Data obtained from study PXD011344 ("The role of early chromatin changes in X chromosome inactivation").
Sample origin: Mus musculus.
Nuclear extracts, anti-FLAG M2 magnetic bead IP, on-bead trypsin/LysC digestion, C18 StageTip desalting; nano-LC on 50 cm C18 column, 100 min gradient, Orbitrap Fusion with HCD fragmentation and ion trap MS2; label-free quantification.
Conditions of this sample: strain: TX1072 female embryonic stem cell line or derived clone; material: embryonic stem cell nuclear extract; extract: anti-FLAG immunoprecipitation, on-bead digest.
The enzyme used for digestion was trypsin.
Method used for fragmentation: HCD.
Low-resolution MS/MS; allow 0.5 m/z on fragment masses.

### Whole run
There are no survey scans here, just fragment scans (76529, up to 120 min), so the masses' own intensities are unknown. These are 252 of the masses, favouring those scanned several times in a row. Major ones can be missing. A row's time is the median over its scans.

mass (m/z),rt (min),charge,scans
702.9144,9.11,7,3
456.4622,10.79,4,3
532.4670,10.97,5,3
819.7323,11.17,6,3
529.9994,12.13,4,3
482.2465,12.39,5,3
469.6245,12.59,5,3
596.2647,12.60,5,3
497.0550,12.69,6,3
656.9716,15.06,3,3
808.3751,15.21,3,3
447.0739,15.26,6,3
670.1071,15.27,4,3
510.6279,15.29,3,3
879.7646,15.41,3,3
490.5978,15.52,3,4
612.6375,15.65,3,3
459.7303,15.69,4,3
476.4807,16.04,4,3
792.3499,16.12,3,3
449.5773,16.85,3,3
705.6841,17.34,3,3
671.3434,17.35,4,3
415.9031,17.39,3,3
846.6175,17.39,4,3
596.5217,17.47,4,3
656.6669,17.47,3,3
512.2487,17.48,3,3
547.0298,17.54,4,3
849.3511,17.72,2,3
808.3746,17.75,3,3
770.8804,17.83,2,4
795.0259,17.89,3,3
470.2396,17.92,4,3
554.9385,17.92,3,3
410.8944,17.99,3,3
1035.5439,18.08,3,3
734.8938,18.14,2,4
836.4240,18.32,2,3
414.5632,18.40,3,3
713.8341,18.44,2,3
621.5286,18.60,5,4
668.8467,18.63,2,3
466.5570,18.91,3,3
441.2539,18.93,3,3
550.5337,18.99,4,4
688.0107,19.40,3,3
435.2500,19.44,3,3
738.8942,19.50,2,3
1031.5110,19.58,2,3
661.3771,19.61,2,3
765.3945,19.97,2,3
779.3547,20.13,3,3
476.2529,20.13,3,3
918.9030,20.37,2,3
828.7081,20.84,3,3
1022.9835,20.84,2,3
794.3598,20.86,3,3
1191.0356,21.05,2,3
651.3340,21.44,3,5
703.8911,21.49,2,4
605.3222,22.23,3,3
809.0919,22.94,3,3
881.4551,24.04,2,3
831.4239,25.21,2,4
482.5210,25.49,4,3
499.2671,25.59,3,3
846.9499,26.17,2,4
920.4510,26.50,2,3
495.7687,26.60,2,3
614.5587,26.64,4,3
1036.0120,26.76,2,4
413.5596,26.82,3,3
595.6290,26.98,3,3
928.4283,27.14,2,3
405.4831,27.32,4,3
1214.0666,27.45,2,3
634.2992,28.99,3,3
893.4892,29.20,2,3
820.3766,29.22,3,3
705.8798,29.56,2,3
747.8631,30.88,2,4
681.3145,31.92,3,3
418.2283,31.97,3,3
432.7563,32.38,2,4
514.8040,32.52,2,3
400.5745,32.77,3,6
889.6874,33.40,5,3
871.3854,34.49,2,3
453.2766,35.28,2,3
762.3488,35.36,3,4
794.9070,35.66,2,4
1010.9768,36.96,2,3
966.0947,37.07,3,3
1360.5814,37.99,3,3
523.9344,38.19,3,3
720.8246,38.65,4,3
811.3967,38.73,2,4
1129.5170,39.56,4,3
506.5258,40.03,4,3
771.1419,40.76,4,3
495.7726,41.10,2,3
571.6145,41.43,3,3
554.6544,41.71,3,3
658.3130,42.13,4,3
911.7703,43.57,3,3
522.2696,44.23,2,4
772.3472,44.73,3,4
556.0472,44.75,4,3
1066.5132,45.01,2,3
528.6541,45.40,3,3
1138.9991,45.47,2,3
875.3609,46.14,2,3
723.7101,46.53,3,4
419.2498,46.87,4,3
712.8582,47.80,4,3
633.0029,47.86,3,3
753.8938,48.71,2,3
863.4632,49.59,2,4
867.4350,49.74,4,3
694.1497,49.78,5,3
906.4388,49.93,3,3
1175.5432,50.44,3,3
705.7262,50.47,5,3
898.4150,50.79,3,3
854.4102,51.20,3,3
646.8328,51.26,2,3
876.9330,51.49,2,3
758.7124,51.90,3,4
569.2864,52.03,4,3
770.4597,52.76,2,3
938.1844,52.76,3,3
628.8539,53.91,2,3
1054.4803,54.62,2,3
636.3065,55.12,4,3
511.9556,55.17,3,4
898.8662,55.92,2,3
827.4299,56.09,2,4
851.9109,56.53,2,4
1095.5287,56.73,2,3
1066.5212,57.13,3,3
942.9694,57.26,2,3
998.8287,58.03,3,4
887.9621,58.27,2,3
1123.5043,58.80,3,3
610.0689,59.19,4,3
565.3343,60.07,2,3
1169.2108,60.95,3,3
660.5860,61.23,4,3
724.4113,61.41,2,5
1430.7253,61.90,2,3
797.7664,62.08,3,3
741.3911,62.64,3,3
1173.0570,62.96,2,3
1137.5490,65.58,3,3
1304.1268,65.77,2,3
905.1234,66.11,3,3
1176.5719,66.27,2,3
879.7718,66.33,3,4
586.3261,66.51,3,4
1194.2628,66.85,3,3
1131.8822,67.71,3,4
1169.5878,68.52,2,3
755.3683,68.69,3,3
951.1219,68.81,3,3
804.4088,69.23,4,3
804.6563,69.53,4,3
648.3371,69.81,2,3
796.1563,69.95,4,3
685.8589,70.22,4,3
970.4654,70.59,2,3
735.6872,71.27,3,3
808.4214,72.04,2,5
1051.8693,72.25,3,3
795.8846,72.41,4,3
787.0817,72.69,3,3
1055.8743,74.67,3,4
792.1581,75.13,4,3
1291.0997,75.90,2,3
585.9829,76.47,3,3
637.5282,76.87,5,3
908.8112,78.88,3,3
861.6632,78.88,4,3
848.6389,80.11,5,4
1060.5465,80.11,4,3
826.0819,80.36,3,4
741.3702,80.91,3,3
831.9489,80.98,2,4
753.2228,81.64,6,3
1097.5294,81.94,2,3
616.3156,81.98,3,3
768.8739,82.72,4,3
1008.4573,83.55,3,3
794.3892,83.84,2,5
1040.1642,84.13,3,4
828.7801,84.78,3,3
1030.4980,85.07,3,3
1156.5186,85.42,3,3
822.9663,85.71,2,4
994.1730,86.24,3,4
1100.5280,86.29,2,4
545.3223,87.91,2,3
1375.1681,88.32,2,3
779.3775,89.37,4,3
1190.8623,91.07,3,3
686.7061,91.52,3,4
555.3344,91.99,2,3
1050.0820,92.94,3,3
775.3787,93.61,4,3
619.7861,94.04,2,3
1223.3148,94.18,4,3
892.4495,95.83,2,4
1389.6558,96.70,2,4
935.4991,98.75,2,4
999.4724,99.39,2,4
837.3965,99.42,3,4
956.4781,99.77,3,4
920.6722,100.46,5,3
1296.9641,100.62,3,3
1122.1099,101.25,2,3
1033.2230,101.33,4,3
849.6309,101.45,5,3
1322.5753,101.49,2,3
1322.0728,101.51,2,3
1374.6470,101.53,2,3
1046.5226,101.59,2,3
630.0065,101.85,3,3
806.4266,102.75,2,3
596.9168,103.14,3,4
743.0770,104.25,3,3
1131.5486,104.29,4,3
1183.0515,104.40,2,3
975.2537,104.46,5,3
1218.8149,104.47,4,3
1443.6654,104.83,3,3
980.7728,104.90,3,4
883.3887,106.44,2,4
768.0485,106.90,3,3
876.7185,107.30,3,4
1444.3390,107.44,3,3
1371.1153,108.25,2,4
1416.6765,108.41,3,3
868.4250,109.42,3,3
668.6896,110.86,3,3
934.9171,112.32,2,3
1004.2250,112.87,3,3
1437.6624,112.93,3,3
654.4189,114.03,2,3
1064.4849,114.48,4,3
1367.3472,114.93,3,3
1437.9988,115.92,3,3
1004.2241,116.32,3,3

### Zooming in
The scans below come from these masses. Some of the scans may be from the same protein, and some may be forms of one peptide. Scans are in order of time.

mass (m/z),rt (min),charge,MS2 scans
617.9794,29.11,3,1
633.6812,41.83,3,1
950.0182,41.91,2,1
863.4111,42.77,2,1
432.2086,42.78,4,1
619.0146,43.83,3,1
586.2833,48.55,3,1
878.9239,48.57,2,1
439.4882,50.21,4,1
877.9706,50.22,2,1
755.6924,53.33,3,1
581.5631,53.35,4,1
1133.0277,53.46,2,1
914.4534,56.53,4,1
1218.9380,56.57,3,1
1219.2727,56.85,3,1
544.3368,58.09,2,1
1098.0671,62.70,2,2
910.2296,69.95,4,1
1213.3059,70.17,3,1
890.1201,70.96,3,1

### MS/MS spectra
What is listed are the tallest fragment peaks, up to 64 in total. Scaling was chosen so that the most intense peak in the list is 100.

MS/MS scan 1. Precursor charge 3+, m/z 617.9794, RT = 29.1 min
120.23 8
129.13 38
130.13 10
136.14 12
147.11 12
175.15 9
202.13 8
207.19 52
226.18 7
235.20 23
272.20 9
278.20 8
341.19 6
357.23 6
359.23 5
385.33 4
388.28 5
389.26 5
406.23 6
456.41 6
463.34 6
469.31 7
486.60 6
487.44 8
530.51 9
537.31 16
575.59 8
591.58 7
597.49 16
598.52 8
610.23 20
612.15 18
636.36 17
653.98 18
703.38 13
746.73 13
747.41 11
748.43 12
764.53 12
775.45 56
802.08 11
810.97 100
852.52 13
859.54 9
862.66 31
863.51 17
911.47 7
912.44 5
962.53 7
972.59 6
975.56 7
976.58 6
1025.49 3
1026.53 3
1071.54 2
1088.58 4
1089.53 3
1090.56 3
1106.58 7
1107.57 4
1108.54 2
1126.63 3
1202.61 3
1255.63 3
Peptide matches:
1) KPGWKETNFQVMQMK (confidence 99%)
From: Cytoskeleton-associated protein 5 (Ckap5, A2AGT5)
Marked peaks: {"147.11": "y1+", "278.20": "y2+", "406.23": "y3+", "537.31": "y4+", "636.36": "y5+", "764.53": "y6+", "911.47": "y7+", "456.41": "y7++", "1025.49": "y8+", "1126.63": "y9+", "1255.63": "y10+", "862.66": "y14++", "575.59": "y14+++", "226.18": "b2+", "469.31": "b4+", "235.20": "b4++", "597.49": "b5+", "1088.58": "b9+", "129.13": "y1-H2O+", "388.28": "y3-H2O+", "389.26": "y3-NH3+", "747.41": "y6-NH3+", "1071.54": "b9-NH3+", "612.15": "precursor-H2O+++", "120.23": "F immonium", "598.52": "b5+ 13C", "912.44": "y7+ 13C", "1089.53": "b9+ 13C"}

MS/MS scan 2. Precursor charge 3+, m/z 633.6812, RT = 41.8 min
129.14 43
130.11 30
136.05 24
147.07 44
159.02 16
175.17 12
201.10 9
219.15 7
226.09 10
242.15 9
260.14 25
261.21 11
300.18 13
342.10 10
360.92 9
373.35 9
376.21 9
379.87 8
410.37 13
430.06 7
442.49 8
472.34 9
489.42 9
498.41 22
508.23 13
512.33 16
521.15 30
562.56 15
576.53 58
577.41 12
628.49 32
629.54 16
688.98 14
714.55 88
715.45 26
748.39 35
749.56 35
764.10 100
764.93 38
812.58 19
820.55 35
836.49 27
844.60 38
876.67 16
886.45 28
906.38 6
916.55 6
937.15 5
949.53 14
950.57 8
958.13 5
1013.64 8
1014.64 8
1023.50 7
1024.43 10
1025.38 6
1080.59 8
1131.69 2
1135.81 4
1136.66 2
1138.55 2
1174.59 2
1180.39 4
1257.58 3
Peptide matches:
1) LDRQNMQHQLYVILK (confidence 99%)
From: Centrosomal protein of 55 kDa (Cep55, Q8BT07)
Marked peaks: {"147.07": "y1+", "260.14": "y2+", "373.35": "y3+", "472.34": "y4+", "748.39": "y6+", "1013.64": "y8+", "379.87": "b6++", "886.45": "b7+", "1023.50": "b8+", "512.33": "b8++", "342.10": "b8+++", "576.53": "b9++", "714.55": "b11++", "764.10": "b12++", "820.55": "b13++", "129.14": "y1-H2O+", "242.15": "y2-H2O+", "201.10": "a2+", "876.67": "y7+ or b14++", "136.05": "Y immonium"}

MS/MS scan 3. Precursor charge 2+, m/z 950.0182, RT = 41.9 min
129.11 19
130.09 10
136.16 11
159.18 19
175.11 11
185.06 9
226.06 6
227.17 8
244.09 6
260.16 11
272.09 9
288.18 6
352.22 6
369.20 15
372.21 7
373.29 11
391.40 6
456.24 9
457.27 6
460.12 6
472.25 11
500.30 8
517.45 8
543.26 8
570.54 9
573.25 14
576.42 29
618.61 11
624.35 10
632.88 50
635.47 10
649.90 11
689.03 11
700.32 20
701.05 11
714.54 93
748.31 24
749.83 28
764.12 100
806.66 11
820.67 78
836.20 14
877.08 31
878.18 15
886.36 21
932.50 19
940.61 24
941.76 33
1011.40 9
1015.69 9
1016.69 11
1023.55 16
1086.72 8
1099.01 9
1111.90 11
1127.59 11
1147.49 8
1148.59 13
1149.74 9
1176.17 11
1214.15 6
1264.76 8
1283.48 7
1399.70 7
The same neutral mass as scan 2, at another charge and at about the same time. Recurring here: scan 2's b9++, b11++, b12++, b13++, y2+, y3+, y4+ and y6+.
Peptide matches:
1) LDRQNMQHQLYVILK (confidence 99%)
From: Centrosomal protein of 55 kDa (Cep55, Q8BT07)
Marked peaks: {"260.16": "y2+", "373.29": "y3+", "472.25": "y4+", "635.47": "y5+", "748.31": "y6+", "836.20": "y13++", "886.36": "b7+", "1023.55": "b8+", "576.42": "b9++", "1264.76": "b10+", "632.88": "b10++", "714.54": "b11++", "764.12": "b12++", "820.67": "b13++", "877.08": "b14++", "129.11": "y1-H2O+", "1399.70": "a11+", "136.16": "Y immonium"}

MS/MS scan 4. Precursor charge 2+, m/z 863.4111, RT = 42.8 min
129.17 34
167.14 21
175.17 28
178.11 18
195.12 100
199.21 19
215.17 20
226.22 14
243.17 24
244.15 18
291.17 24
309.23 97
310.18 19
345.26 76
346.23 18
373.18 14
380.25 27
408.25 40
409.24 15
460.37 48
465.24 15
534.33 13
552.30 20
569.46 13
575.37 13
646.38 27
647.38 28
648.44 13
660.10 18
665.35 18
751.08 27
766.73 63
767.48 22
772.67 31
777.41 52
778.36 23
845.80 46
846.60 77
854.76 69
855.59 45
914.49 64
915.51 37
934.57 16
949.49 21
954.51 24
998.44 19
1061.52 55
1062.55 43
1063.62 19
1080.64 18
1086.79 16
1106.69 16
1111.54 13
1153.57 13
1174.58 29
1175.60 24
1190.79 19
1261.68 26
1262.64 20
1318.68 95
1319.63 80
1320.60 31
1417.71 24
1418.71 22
Peptide matches:
1) GHNVGSLFHMADDLGR (confidence 99%)
From: Dystrophin Dp71b (Dmd, A0A023ZT56)
Marked peaks: {"175.17": "y1+", "345.26": "y3+", "460.37": "y4+", "575.37": "y5+", "646.38": "y6+", "777.41": "y7+", "914.49": "y8+", "1061.52": "y9+", "1174.58": "y10+", "1261.68": "y11+", "1318.68": "y12+", "660.10": "y12++", "1417.71": "y13+", "766.73": "y14++", "195.12": "b2+", "309.23": "b3+", "408.25": "b4+", "465.24": "b5+", "552.30": "b6+", "665.35": "b7+", "949.49": "b9+", "1080.64": "b10+", "215.17": "y2-NH3+", "178.11": "b2-NH3+", "291.17": "b3-H2O+", "534.33": "b6-H2O+", "647.38": "b7-H2O+", "167.14": "a2+", "380.25": "a4+", "854.76": "precursor-H2O++", "409.24": "b4+ 13C", "778.36": "y7+ 13C", "915.51": "y8+ 13C", "1062.55": "y9+ 13C", "1175.60": "y10+ 13C", "1262.64": "y11+ 13C", "1319.63": "y12+ 13C", "1418.71": "y13+ 13C"}

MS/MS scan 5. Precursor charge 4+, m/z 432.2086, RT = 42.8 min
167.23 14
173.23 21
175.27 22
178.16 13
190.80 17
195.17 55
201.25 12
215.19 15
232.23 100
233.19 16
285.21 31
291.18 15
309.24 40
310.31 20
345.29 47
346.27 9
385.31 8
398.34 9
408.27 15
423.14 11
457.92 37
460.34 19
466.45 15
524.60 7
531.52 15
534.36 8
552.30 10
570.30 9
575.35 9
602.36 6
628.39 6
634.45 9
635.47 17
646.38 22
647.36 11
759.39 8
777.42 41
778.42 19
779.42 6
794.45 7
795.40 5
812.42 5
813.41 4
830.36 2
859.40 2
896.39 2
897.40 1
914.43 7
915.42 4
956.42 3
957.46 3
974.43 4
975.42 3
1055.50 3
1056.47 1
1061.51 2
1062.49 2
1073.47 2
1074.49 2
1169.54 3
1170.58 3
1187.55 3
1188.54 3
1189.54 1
Same neutral mass as scan 4, at another charge and at about the same time. Recurring here: that scan's y1+, y3+, y4+, y5+, y6+, y7+, y8+ and y9+.
Peptide matches:
1) GHNVGSLFHMADDLGR (confidence 99%)
From: Dystrophin Dp71b (Dmd, A0A023ZT56)
Marked peaks: {"175.27": "y1+", "232.23": "y2+", "345.29": "y3+", "173.23": "y3++", "460.34": "y4+", "575.35": "y5+", "646.38": "y6+", "777.42": "y7+", "914.43": "y8+", "457.92": "y8++", "1061.51": "y9+", "531.52": "y9++", "195.17": "b2+", "309.24": "b3+", "408.27": "b4+", "552.30": "b6+", "812.42": "b8+", "423.14": "b12+++", "215.19": "y2-NH3+", "628.39": "y6-H2O+", "759.39": "y7-H2O+", "178.16": "b2-NH3+", "291.18": "b3-H2O+", "534.36": "b6-H2O+", "794.45": "b8-H2O+", "466.45": "b9-H2O++", "167.23": "a2+", "778.42": "y7+ 13C", "915.42": "y8+ 13C"}

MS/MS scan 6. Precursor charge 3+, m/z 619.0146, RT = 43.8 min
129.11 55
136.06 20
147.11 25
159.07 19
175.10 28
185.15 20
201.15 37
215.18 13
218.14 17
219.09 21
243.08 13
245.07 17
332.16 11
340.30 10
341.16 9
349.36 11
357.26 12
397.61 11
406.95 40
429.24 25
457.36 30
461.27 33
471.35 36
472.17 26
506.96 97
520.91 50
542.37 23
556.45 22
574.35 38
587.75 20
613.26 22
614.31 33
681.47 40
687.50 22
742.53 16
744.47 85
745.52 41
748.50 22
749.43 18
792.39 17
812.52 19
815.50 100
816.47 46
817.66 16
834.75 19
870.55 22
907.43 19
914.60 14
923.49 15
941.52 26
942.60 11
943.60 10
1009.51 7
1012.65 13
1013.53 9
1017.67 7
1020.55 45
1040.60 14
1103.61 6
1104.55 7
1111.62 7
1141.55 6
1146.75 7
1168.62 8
Peptide matches:
1) IRKEGLDEVAGIINEAK (confidence 99%)
From: Cytoskeleton-associated protein 5 (Ckap5, A2AGT5)
Marked peaks: {"147.11": "y1+", "218.14": "y2+", "461.27": "y4+", "574.35": "y5+", "687.50": "y6+", "744.47": "y7+", "815.50": "y8+", "914.60": "y9+", "349.36": "b6++", "812.52": "b7+", "406.95": "b7++", "941.52": "b8+", "471.35": "b8++", "1040.60": "b9+", "520.91": "b9++", "1111.62": "b10+", "556.45": "b10++", "1168.62": "b11+", "129.11": "y1-H2O+", "201.15": "y2-NH3+", "1141.55": "y11-NH3+", "923.49": "b8-H2O+", "613.26": "precursor-H2O+++", "745.52": "y7+ 13C", "816.47": "y8+ 13C", "942.60": "b8+ 13C"}

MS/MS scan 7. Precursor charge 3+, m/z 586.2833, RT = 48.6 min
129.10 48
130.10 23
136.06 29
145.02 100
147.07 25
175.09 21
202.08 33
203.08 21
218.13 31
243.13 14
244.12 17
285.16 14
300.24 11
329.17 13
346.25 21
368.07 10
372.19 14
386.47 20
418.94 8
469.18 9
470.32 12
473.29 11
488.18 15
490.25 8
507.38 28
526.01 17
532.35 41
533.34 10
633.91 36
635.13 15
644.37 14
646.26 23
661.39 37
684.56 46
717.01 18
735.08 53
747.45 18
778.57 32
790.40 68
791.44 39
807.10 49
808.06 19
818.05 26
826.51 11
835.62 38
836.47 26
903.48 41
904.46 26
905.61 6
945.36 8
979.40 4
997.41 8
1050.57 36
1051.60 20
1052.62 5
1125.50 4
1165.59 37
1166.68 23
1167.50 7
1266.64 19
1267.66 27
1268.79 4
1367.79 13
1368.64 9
Peptide matches:
1) SGGSTTTDFLEEWKAK (confidence 99%)
From: PRKC apoptosis WT1 regulator protein (Pawr, Q925B0)
Marked peaks: {"147.07": "y1+", "218.13": "y2+", "346.25": "y3+", "532.35": "y4+", "661.39": "y5+", "790.40": "y6+", "903.48": "y7+", "1050.57": "y8+", "526.01": "y8++", "1165.59": "y9+", "1266.64": "y10+", "633.91": "y10++", "1367.79": "y11+", "684.56": "y11++", "735.08": "y12++", "490.25": "y12+++", "778.57": "y13++", "807.10": "y14++", "835.62": "y15++", "145.02": "b2+", "202.08": "b3+", "129.10": "y1-H2O+", "329.17": "y3-NH3+", "644.37": "y5-NH3+", "826.51": "y15-H2O++", "372.19": "b5-H2O+", "473.29": "b6-H2O+", "418.94": "b9-H2O++", "533.34": "y4+ 13C", "791.44": "y6+ 13C", "904.46": "y7+ 13C", "1051.60": "y8+ 13C", "1166.68": "y9+ 13C", "1368.64": "y11+ 13C"}

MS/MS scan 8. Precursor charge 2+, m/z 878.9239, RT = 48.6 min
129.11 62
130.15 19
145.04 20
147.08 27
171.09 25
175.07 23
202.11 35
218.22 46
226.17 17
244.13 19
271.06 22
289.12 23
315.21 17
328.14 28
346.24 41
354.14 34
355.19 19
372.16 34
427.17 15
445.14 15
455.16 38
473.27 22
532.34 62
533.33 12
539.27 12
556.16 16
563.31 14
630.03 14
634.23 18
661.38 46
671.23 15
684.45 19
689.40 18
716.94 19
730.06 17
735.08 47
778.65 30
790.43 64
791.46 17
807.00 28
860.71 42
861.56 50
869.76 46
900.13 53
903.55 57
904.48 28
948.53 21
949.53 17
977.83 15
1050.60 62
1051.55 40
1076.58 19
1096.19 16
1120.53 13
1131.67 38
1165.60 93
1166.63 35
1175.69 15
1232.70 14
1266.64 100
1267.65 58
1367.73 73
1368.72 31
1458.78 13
The same neutral mass as scan 7, at another charge and at about the same time. The peaks in common include that scan's y8+, y9+, y10+, y11+, y11++, y12++, y13++ and y14++.
Peptide matches:
1) SGGSTTTDFLEEWKAK (confidence 99%)
From: PRKC apoptosis WT1 regulator protein (Pawr, Q925B0)
Marked peaks: {"147.08": "y1+", "218.22": "y2+", "346.24": "y3+", "532.34": "y4+", "661.38": "y5+", "790.43": "y6+", "903.55": "y7+", "1050.60": "y8+", "1165.60": "y9+", "1266.64": "y10+", "1367.73": "y11+", "684.45": "y11++", "735.08": "y12++", "778.65": "y13++", "807.00": "y14++", "145.04": "b2+", "202.11": "b3+", "289.12": "b4+", "129.11": "y1-H2O+", "271.06": "b4-H2O+", "372.16": "b5-H2O+", "473.27": "b6-H2O+", "869.76": "precursor-H2O++", "533.33": "y4+ 13C", "791.46": "y6+ 13C", "904.48": "y7+ 13C", "1051.55": "y8+ 13C", "1166.63": "y9+ 13C", "1267.65": "y10+ 13C", "1368.72": "y11+ 13C"}

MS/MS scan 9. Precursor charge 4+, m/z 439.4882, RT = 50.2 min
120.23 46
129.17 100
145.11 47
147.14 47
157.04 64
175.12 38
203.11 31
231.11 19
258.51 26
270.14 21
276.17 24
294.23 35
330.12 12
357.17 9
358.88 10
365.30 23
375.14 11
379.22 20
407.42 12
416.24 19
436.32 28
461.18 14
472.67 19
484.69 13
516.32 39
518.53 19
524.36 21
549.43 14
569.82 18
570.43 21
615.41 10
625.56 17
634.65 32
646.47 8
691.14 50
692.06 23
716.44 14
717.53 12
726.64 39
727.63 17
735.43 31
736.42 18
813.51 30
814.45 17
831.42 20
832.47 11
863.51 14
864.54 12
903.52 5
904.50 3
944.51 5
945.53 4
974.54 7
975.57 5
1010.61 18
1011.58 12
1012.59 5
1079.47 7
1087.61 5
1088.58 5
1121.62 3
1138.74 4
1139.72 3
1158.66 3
Peptide matches:
1) SDTALEKFKGEIAAFK (confidence 99%)
From: Centrosomal protein of 55 kDa (Cep55, Q8BT07)
Marked peaks: {"147.14": "y1+", "294.23": "y2+", "365.30": "y3+", "436.32": "y4+", "549.43": "y5+", "735.43": "y7+", "863.51": "y8+", "1010.61": "y9+", "1138.74": "y10+", "569.82": "y10++", "634.65": "y11++", "691.14": "y12++", "461.18": "y12+++", "726.64": "y13++", "484.69": "y13+++", "518.53": "y14+++", "203.11": "b2+", "375.14": "b4+", "129.17": "y1-H2O+", "1121.62": "y10-NH3+", "625.56": "y11-H2O++", "357.17": "b4-H2O+", "175.12": "a2+", "276.17": "a3+ or y2-H2O+", "120.23": "F immonium", "736.42": "y7+ 13C", "1011.58": "y9+ 13C", "1139.72": "y10+ 13C"}

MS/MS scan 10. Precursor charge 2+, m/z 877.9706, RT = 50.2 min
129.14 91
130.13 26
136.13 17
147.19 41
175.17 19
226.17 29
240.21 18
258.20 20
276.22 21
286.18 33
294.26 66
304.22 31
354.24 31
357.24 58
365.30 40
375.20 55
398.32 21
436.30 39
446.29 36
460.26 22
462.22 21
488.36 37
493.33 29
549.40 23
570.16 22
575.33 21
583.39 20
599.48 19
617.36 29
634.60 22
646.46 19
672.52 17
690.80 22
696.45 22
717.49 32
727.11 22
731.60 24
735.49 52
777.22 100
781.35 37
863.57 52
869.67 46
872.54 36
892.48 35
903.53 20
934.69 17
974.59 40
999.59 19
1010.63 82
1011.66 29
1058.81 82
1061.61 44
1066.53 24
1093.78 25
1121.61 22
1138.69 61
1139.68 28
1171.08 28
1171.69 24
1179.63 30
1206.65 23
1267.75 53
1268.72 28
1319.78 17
The same neutral mass as scan 9, in a different charge state and at about the same time. Recurring here: scan 9's y4+, y5+, y7+, y8+, y9+, y10+, y10++ and y11++.
Peptide matches:
1) SDTALEKFKGEIAAFK (confidence 99%)
From: Centrosomal protein of 55 kDa (Cep55, Q8BT07)
Marked peaks: {"147.19": "y1+", "294.26": "y2+", "365.30": "y3+", "436.30": "y4+", "549.40": "y5+", "735.49": "y7+", "863.57": "y8+", "1010.63": "y9+", "1138.69": "y10+", "570.16": "y10++", "1267.75": "y11+", "634.60": "y11++", "777.22": "y14++", "304.22": "b3+", "375.20": "b4+", "488.36": "b5+", "617.36": "b6+", "892.48": "b8+", "1206.65": "b11+", "1319.78": "b12+", "731.60": "b14++", "129.14": "y1-H2O+", "1121.61": "y10-NH3+", "286.18": "b3-H2O+", "357.24": "b4-H2O+", "599.48": "b6-H2O+", "175.17": "a2+", "460.26": "a5+", "276.22": "a3+ or y2-H2O+", "1011.66": "y9+ 13C", "1139.68": "y10+ 13C", "1268.72": "y11+ 13C"}

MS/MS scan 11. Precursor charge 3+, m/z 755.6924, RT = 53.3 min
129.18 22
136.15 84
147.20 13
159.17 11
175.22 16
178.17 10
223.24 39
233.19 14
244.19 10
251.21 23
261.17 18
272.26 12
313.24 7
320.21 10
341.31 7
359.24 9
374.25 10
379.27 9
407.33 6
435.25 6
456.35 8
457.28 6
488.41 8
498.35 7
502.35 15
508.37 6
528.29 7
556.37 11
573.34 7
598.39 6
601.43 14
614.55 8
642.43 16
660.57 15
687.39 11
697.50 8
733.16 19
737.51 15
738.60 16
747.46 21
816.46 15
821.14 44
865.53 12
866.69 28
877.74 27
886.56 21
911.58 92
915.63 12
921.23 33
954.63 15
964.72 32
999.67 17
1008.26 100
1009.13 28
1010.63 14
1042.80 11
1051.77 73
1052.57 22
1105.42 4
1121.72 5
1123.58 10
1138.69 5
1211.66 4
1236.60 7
Peptide matches:
1) YSSSSLFEQLEEKTKECEK (confidence 99%)
From: Centrosomal protein of 55 kDa (Cep55, Q8BT07)
Marked peaks: {"147.20": "y1+", "379.27": "y3+", "508.37": "y4+", "737.51": "y6+", "865.53": "y7+", "1123.58": "y9+", "1236.60": "y10+", "747.46": "y12++", "821.14": "y13++", "877.74": "y14++", "921.23": "y15++", "614.55": "y15+++", "964.72": "y16++", "1008.26": "y17++", "1051.77": "y18++", "251.21": "b2+", "313.24": "b6++", "129.18": "y1-H2O+", "1105.42": "y9-H2O+", "738.60": "y12-H2O++", "233.19": "b2-H2O+", "320.21": "b3-H2O+", "223.24": "a2+", "136.15": "Y immonium"}

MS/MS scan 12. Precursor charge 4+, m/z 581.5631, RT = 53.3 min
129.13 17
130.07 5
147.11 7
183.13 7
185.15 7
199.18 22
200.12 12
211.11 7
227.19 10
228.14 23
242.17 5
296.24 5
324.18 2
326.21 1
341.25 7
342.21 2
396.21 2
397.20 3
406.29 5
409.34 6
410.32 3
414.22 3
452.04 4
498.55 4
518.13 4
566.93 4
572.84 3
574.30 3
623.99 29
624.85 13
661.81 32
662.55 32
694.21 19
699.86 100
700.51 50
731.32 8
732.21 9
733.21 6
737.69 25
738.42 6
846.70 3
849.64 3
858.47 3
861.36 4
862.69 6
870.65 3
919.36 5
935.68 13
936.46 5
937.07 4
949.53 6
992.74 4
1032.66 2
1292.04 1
Peptide matches:
1) LNLIGDKLQWFHSHLDMKK (confidence 99%)
From: Translation machinery-associated protein 16 (Tma16, Q9CR02)
Marked peaks: {"147.11": "y1+", "406.29": "y3+", "858.47": "y7+", "935.68": "y15++", "623.99": "y15+++", "661.81": "y16+++", "699.86": "y17+++", "737.69": "y18+++", "228.14": "b2+", "341.25": "b3+", "129.13": "y1-H2O+", "211.11": "b2-NH3+"}

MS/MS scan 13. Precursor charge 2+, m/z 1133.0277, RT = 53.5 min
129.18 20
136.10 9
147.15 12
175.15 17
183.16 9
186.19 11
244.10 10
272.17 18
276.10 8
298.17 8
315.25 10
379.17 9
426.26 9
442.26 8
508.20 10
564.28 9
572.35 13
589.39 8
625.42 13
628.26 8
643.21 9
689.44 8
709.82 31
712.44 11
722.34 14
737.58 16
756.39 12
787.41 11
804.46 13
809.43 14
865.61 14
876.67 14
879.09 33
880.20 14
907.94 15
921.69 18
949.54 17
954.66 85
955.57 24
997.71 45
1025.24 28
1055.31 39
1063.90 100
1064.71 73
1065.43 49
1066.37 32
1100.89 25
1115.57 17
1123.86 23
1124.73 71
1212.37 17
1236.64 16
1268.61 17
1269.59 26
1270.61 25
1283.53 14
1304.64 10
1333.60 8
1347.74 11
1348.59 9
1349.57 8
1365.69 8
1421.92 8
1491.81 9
The same neutral mass as scan 11, at another charge and at about the same time. The peaks in common include scan 11's y1+, y3+, y4+, y6+, y7+ and y10+.
Peptide matches:
1) YSSSSLFEQLEEKTKECEK (confidence 90%)
From: Centrosomal protein of 55 kDa (Cep55, Q8BT07)
Marked peaks: {"147.15": "y1+", "276.10": "y2+", "379.17": "y3+", "508.20": "y4+", "737.58": "y6+", "865.61": "y7+", "1236.64": "y10+", "625.42": "b6+", "129.18": "y1-H2O+", "1347.74": "y11-NH3+", "1348.59": "y11-NH3+ 13C"}

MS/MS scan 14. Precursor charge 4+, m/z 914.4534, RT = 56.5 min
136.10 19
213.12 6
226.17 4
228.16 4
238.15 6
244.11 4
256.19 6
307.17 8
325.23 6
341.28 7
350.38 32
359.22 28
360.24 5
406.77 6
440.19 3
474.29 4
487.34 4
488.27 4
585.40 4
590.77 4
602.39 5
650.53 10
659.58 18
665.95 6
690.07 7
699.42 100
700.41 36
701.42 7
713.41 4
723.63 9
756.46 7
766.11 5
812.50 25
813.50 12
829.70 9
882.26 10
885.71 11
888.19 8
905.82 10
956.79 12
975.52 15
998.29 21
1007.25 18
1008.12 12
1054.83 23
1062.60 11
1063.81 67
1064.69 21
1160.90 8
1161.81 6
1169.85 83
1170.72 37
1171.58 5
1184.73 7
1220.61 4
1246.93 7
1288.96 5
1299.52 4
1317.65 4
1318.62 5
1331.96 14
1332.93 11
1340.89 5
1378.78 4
Peptide matches:
1) KREDAITQQNTIQNEAATLPDPGTSYLPQDPSR (confidence 99%)
From: PRKC apoptosis WT1 regulator protein (Pawr, Q925B0)
Marked peaks: {"359.22": "y3+", "474.29": "y4+", "602.39": "y5+", "699.42": "y6+", "350.38": "y6++", "812.50": "y7+", "406.77": "y7++", "975.52": "y8+", "1062.60": "y9+", "1220.61": "y11+", "1317.65": "y12+", "659.58": "y12++", "713.41": "b6+", "1184.73": "b10+", "885.71": "b15++", "956.79": "b17++", "1007.25": "b18++", "1063.81": "b19++", "1169.85": "b21++", "1246.93": "b23++", "1340.89": "b25++", "244.11": "y2-H2O+", "341.28": "y3-H2O+", "585.40": "y5-NH3+", "998.29": "b18-H2O++", "1054.83": "b19-H2O++", "1331.96": "b25-H2O++", "136.10": "Y immonium", "360.24": "y3+ 13C", "700.41": "y6+ 13C", "813.50": "y7+ 13C"}

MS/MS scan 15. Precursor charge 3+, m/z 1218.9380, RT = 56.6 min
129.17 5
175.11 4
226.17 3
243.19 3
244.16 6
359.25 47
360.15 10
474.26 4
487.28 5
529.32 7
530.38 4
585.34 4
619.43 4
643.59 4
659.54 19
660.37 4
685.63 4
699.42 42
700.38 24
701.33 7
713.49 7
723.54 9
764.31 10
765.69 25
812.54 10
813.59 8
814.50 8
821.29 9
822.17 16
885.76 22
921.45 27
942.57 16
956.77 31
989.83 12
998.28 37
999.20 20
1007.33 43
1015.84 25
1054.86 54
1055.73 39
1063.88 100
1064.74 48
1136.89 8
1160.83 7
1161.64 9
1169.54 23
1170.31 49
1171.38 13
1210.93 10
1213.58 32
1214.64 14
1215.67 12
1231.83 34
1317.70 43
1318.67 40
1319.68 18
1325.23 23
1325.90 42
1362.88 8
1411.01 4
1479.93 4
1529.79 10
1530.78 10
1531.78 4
Same neutral mass as scan 14, at another charge and at about the same time. Shared peaks include that scan's b19++, b21++, y3+, y4+, y6+, y7+, y12+ and y12++.
Peptide matches:
1) KREDAITQQNTIQNEAATLPDPGTSYLPQDPSR (confidence 99%)
From: PRKC apoptosis WT1 regulator protein (Pawr, Q925B0)
Marked peaks: {"175.11": "y1+", "359.25": "y3+", "474.26": "y4+", "699.42": "y6+", "812.54": "y7+", "1317.70": "y12+", "659.54": "y12++", "1529.79": "y14+", "765.69": "y14++", "822.17": "y15++", "529.32": "b4+", "713.49": "b6+", "942.57": "b8+", "643.59": "b11++", "764.31": "b13++", "821.29": "b14++", "885.76": "b15++", "921.45": "b16++", "956.77": "b17++", "1007.33": "b18++", "1063.88": "b19++", "1169.54": "b21++", "244.16": "y2-H2O+", "585.34": "y5-NH3+", "998.28": "b18-H2O++", "1054.86": "b19-H2O++", "360.15": "y3+ 13C", "700.38": "y6+ 13C", "1318.67": "y12+ 13C", "1530.78": "y14+ 13C"}

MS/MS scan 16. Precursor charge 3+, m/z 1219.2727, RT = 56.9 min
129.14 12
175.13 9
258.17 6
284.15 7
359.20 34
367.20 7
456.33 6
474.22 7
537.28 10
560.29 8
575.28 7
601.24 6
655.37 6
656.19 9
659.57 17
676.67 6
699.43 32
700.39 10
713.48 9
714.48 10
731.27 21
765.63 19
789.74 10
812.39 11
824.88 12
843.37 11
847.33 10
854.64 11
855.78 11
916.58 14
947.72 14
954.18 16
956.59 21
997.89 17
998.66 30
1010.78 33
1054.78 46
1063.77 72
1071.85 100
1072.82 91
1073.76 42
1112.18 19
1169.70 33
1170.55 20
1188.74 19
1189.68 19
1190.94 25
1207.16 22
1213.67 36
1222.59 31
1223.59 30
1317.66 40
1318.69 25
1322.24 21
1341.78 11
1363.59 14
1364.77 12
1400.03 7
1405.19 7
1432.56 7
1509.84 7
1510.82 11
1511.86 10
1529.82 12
Peptide matches:
1) KREDAITQQNTIQNEAATLPDPGTSYLPQDPSR with an M+1 precursor (confidence 90%)
From: PRKC apoptosis WT1 regulator protein (Pawr, Q925B0)
Marked peaks: {"175.13": "y1+", "359.20": "y3+", "474.22": "y4+", "699.43": "y6+", "812.39": "y7+", "1317.66": "y12+", "659.57": "y12++", "1432.56": "y13+", "1529.82": "y14+", "765.63": "y14++", "713.48": "b6+", "956.59": "b17++", "1063.77": "b19++", "1112.18": "b20++", "1169.70": "b21++", "456.33": "y4-H2O+", "1509.84": "b13-NH3+", "947.72": "b17-H2O++", "1054.78": "b19-H2O++", "700.39": "y6+ 13C", "1318.69": "y12+ 13C"}

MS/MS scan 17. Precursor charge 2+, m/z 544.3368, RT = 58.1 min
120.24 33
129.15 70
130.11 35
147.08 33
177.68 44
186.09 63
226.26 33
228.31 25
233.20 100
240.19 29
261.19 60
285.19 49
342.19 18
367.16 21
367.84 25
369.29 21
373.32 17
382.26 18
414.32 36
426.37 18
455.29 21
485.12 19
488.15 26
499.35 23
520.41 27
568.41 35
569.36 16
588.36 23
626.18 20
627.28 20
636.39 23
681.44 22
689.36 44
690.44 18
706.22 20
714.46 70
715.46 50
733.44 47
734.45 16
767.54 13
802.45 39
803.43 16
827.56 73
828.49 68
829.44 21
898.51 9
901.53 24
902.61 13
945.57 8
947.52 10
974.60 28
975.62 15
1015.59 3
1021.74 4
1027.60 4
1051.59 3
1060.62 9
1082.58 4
Peptide matches:
1) LFIGHFLLK (confidence 99%)
From: Nucleolar MIF4G domain-containing protein 1 (Nom1, Q3UFM5)
Marked peaks: {"147.08": "y1+", "373.32": "y3+", "520.41": "y4+", "714.46": "y6+", "827.56": "y7+", "414.32": "y7++", "974.60": "y8+", "261.19": "b2+", "568.41": "b5+", "129.15": "y1-H2O+", "233.20": "a2+", "120.24": "F immonium", "569.36": "b5+ 13C", "975.62": "y8+ 13C"}

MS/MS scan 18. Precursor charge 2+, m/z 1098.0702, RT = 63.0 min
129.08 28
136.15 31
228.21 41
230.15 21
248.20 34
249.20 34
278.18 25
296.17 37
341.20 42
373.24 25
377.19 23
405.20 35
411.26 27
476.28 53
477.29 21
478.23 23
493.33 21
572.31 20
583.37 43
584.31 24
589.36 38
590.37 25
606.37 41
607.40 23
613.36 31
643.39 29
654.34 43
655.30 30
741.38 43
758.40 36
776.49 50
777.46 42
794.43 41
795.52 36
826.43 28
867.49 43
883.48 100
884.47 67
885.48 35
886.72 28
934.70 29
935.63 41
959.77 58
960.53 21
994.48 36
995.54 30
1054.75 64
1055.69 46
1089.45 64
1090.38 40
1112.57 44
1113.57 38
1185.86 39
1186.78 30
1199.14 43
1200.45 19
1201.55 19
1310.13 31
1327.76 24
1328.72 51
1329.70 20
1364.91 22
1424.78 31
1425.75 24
Relative to scan 12, the neutral mass is about 128.10 Da lighter. Recurring here: scan 12's b2+ and b3+. Moved by the same mass: scan 12's y3+ to 278.18 (y2+ here).
Peptide matches:
1) LNLIGDKLQWFHSHLDMK (confidence 90%)
From: Translation machinery-associated protein 16 (Tma16, Q9CR02)
Marked peaks: {"278.18": "y2+", "643.39": "y5+", "1200.45": "y9+", "228.21": "b2+", "341.20": "b3+", "959.77": "b16++", "129.08": "y1-H2O+", "493.33": "b5-H2O+", "867.49": "y7+ or b8+", "1328.72": "y10+ or b11+", "1089.45": "precursor-H2O++"}

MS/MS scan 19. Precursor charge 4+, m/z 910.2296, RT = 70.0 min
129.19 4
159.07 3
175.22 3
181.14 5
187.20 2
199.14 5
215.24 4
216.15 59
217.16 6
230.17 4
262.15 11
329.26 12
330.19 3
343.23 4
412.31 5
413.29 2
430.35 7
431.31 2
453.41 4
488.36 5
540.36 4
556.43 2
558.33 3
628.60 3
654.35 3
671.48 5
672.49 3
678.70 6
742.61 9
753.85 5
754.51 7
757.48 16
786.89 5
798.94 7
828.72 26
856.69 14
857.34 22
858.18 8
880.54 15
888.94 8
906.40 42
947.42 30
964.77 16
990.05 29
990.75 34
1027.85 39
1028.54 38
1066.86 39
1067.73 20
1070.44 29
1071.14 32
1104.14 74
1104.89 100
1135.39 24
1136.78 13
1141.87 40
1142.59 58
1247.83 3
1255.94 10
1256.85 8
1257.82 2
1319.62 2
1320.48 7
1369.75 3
Peptide matches:
1) SQITQLESLKQLHGFTITEQPFPLQREPESR (confidence 99%)
From: Centrosomal protein of 55 kDa (Cep55, Q8BT07)
Marked peaks: {"175.22": "y1+", "262.15": "y2+", "488.36": "y4+", "742.61": "y12++", "857.34": "y14++", "964.77": "y16++", "1066.86": "y18++", "1135.39": "y19++", "757.48": "y19+++", "1255.94": "y21++", "1319.62": "y22++", "880.54": "y22+++", "990.05": "y25+++", "1027.85": "y26+++", "1070.44": "y27+++", "1104.14": "y28+++", "216.15": "b2+", "329.26": "b3+", "430.35": "b4+", "558.33": "b5+", "671.48": "b6+", "1369.75": "b12+", "1142.59": "b20++", "199.14": "b2-NH3+", "412.31": "b4-H2O+", "540.36": "b5-H2O+", "654.35": "b6-NH3+", "431.31": "b4+ 13C"}

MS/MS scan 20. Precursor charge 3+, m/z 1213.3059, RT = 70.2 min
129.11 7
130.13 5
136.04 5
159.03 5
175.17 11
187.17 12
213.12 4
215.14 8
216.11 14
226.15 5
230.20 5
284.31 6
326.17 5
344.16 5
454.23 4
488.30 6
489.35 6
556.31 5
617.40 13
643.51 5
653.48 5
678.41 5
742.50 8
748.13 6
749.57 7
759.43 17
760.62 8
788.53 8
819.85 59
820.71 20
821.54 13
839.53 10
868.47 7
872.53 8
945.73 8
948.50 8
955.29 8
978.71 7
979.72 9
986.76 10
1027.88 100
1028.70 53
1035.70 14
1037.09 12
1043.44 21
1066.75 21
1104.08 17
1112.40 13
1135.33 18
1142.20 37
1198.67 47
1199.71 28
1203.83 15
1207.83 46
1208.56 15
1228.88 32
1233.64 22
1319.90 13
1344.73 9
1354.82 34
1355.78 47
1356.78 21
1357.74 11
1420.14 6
The same neutral mass as scan 19, in a different charge state and at about the same time. Shared peaks include scan 19's y1+, y4+, y12++, y18++, y19++, y22++, y26+++ and y28+++.
Peptide matches:
1) SQITQLESLKQLHGFTITEQPFPLQREPESR (confidence 90%)
From: Centrosomal protein of 55 kDa (Cep55, Q8BT07)
Marked peaks: {"175.17": "y1+", "488.30": "y4+", "617.40": "y5+", "556.31": "y9++", "1355.78": "y11+", "678.41": "y11++", "742.50": "y12++", "1066.75": "y18++", "1135.33": "y19++", "1319.90": "y22++", "1420.14": "y24++", "1027.88": "y26+++", "1104.08": "y28+++", "216.11": "b2+", "1142.20": "b20++", "653.48": "b6-H2O+", "1356.78": "y11+ 13C"}

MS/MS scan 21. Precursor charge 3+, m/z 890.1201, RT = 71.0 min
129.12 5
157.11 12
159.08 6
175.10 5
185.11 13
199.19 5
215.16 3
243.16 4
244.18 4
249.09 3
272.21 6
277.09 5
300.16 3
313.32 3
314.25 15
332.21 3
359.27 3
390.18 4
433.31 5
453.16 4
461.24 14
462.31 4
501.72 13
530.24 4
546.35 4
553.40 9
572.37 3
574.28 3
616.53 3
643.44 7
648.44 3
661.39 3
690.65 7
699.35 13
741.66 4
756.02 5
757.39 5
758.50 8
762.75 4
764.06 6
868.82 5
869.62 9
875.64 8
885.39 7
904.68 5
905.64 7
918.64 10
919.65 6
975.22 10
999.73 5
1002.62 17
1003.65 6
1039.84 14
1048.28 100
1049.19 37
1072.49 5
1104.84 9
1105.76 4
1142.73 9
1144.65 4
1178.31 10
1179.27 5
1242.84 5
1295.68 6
Peptide matches:
1) ALEFIPSDQQNEMVRELDGHVLK (confidence 90%)
From: Isoform 2 of Pumilio homolog 1 (Pum1, Q80U78-2) (or a close relative)
Marked peaks: {"359.27": "y3+", "553.40": "y5+", "999.73": "y17++", "1048.28": "y18++", "699.35": "y18+++", "1104.84": "y19++", "1178.31": "y20++", "1242.84": "y21++", "185.11": "b2+", "314.25": "b3+", "461.24": "b4+", "574.28": "b5+", "758.50": "b7+", "129.12": "y1-H2O+", "157.11": "a2+", "546.35": "a5+", "643.44": "a6+", "462.31": "b4+ 13C"}

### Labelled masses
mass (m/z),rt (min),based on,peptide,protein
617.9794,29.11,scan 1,KPGWKETNFQVMQMK,Ckap5
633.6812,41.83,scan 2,LDRQNMQHQLYVILK,Cep55
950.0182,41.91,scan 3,LDRQNMQHQLYVILK,Cep55
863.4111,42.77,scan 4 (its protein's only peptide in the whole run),GHNVGSLFHMADDLGR,Dmd (rests on one peptide)
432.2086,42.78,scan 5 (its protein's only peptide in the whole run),GHNVGSLFHMADDLGR,Dmd (rests on one peptide)
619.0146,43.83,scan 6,IRKEGLDEVAGIINEAK,Ckap5
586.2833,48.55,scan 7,SGGSTTTDFLEEWKAK,Pawr
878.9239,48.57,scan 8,SGGSTTTDFLEEWKAK,Pawr
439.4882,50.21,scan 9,SDTALEKFKGEIAAFK,Cep55
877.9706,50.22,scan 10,SDTALEKFKGEIAAFK,Cep55
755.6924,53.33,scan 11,YSSSSLFEQLEEKTKECEK,Cep55
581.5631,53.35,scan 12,LNLIGDKLQWFHSHLDMKK,Tma16
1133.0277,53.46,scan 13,YSSSSLFEQLEEKTKECEK,Cep55
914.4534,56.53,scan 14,KREDAITQQNTIQNEAATLPDPGTSYLPQDPSR,Pawr
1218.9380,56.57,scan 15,KREDAITQQNTIQNEAATLPDPGTSYLPQDPSR,Pawr
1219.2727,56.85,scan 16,KREDAITQQNTIQNEAATLPDPGTSYLPQDPSR with an M+1 precursor,Pawr
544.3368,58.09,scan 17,LFIGHFLLK,Nom1
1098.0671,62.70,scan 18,LNLIGDKLQWFHSHLDMK,Tma16
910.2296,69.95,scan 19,SQITQLESLKQLHGFTITEQPFPLQREPESR,Cep55
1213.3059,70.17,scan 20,SQITQLESLKQLHGFTITEQPFPLQREPESR,Cep55
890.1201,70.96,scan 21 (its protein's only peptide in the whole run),ALEFIPSDQQNEMVRELDGHVLK,Pum1 (or a close relative) (rests on one peptide)

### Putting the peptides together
- Scans 1 and 6: 2 peptides of Cytoskeleton-associated protein 5 (Ckap5, A2AGT5). These scans cover residues 647-661 and 876-892 of its 2032 residues.
- Scans 2, 3, 9, 10, 11, 13, 19 and 20: 4 peptides of Centrosomal protein of 55 kDa (Cep55, Q8BT07). These scans cover residues 23-38, 95-113, 367-381 and 388-418 of its 462 residues.
- Scans 7, 8, 14, 15 and 16: 2 peptides of PRKC apoptosis WT1 regulator protein (Pawr, Q925B0). These scans cover residues 8-23 and 181-213 of its 333 residues.
- Scans 12 and 18: 2 peptides of Translation machinery-associated protein 16 (Tma16, Q9CR02). These scans cover residues 48-66 of its 221 residues.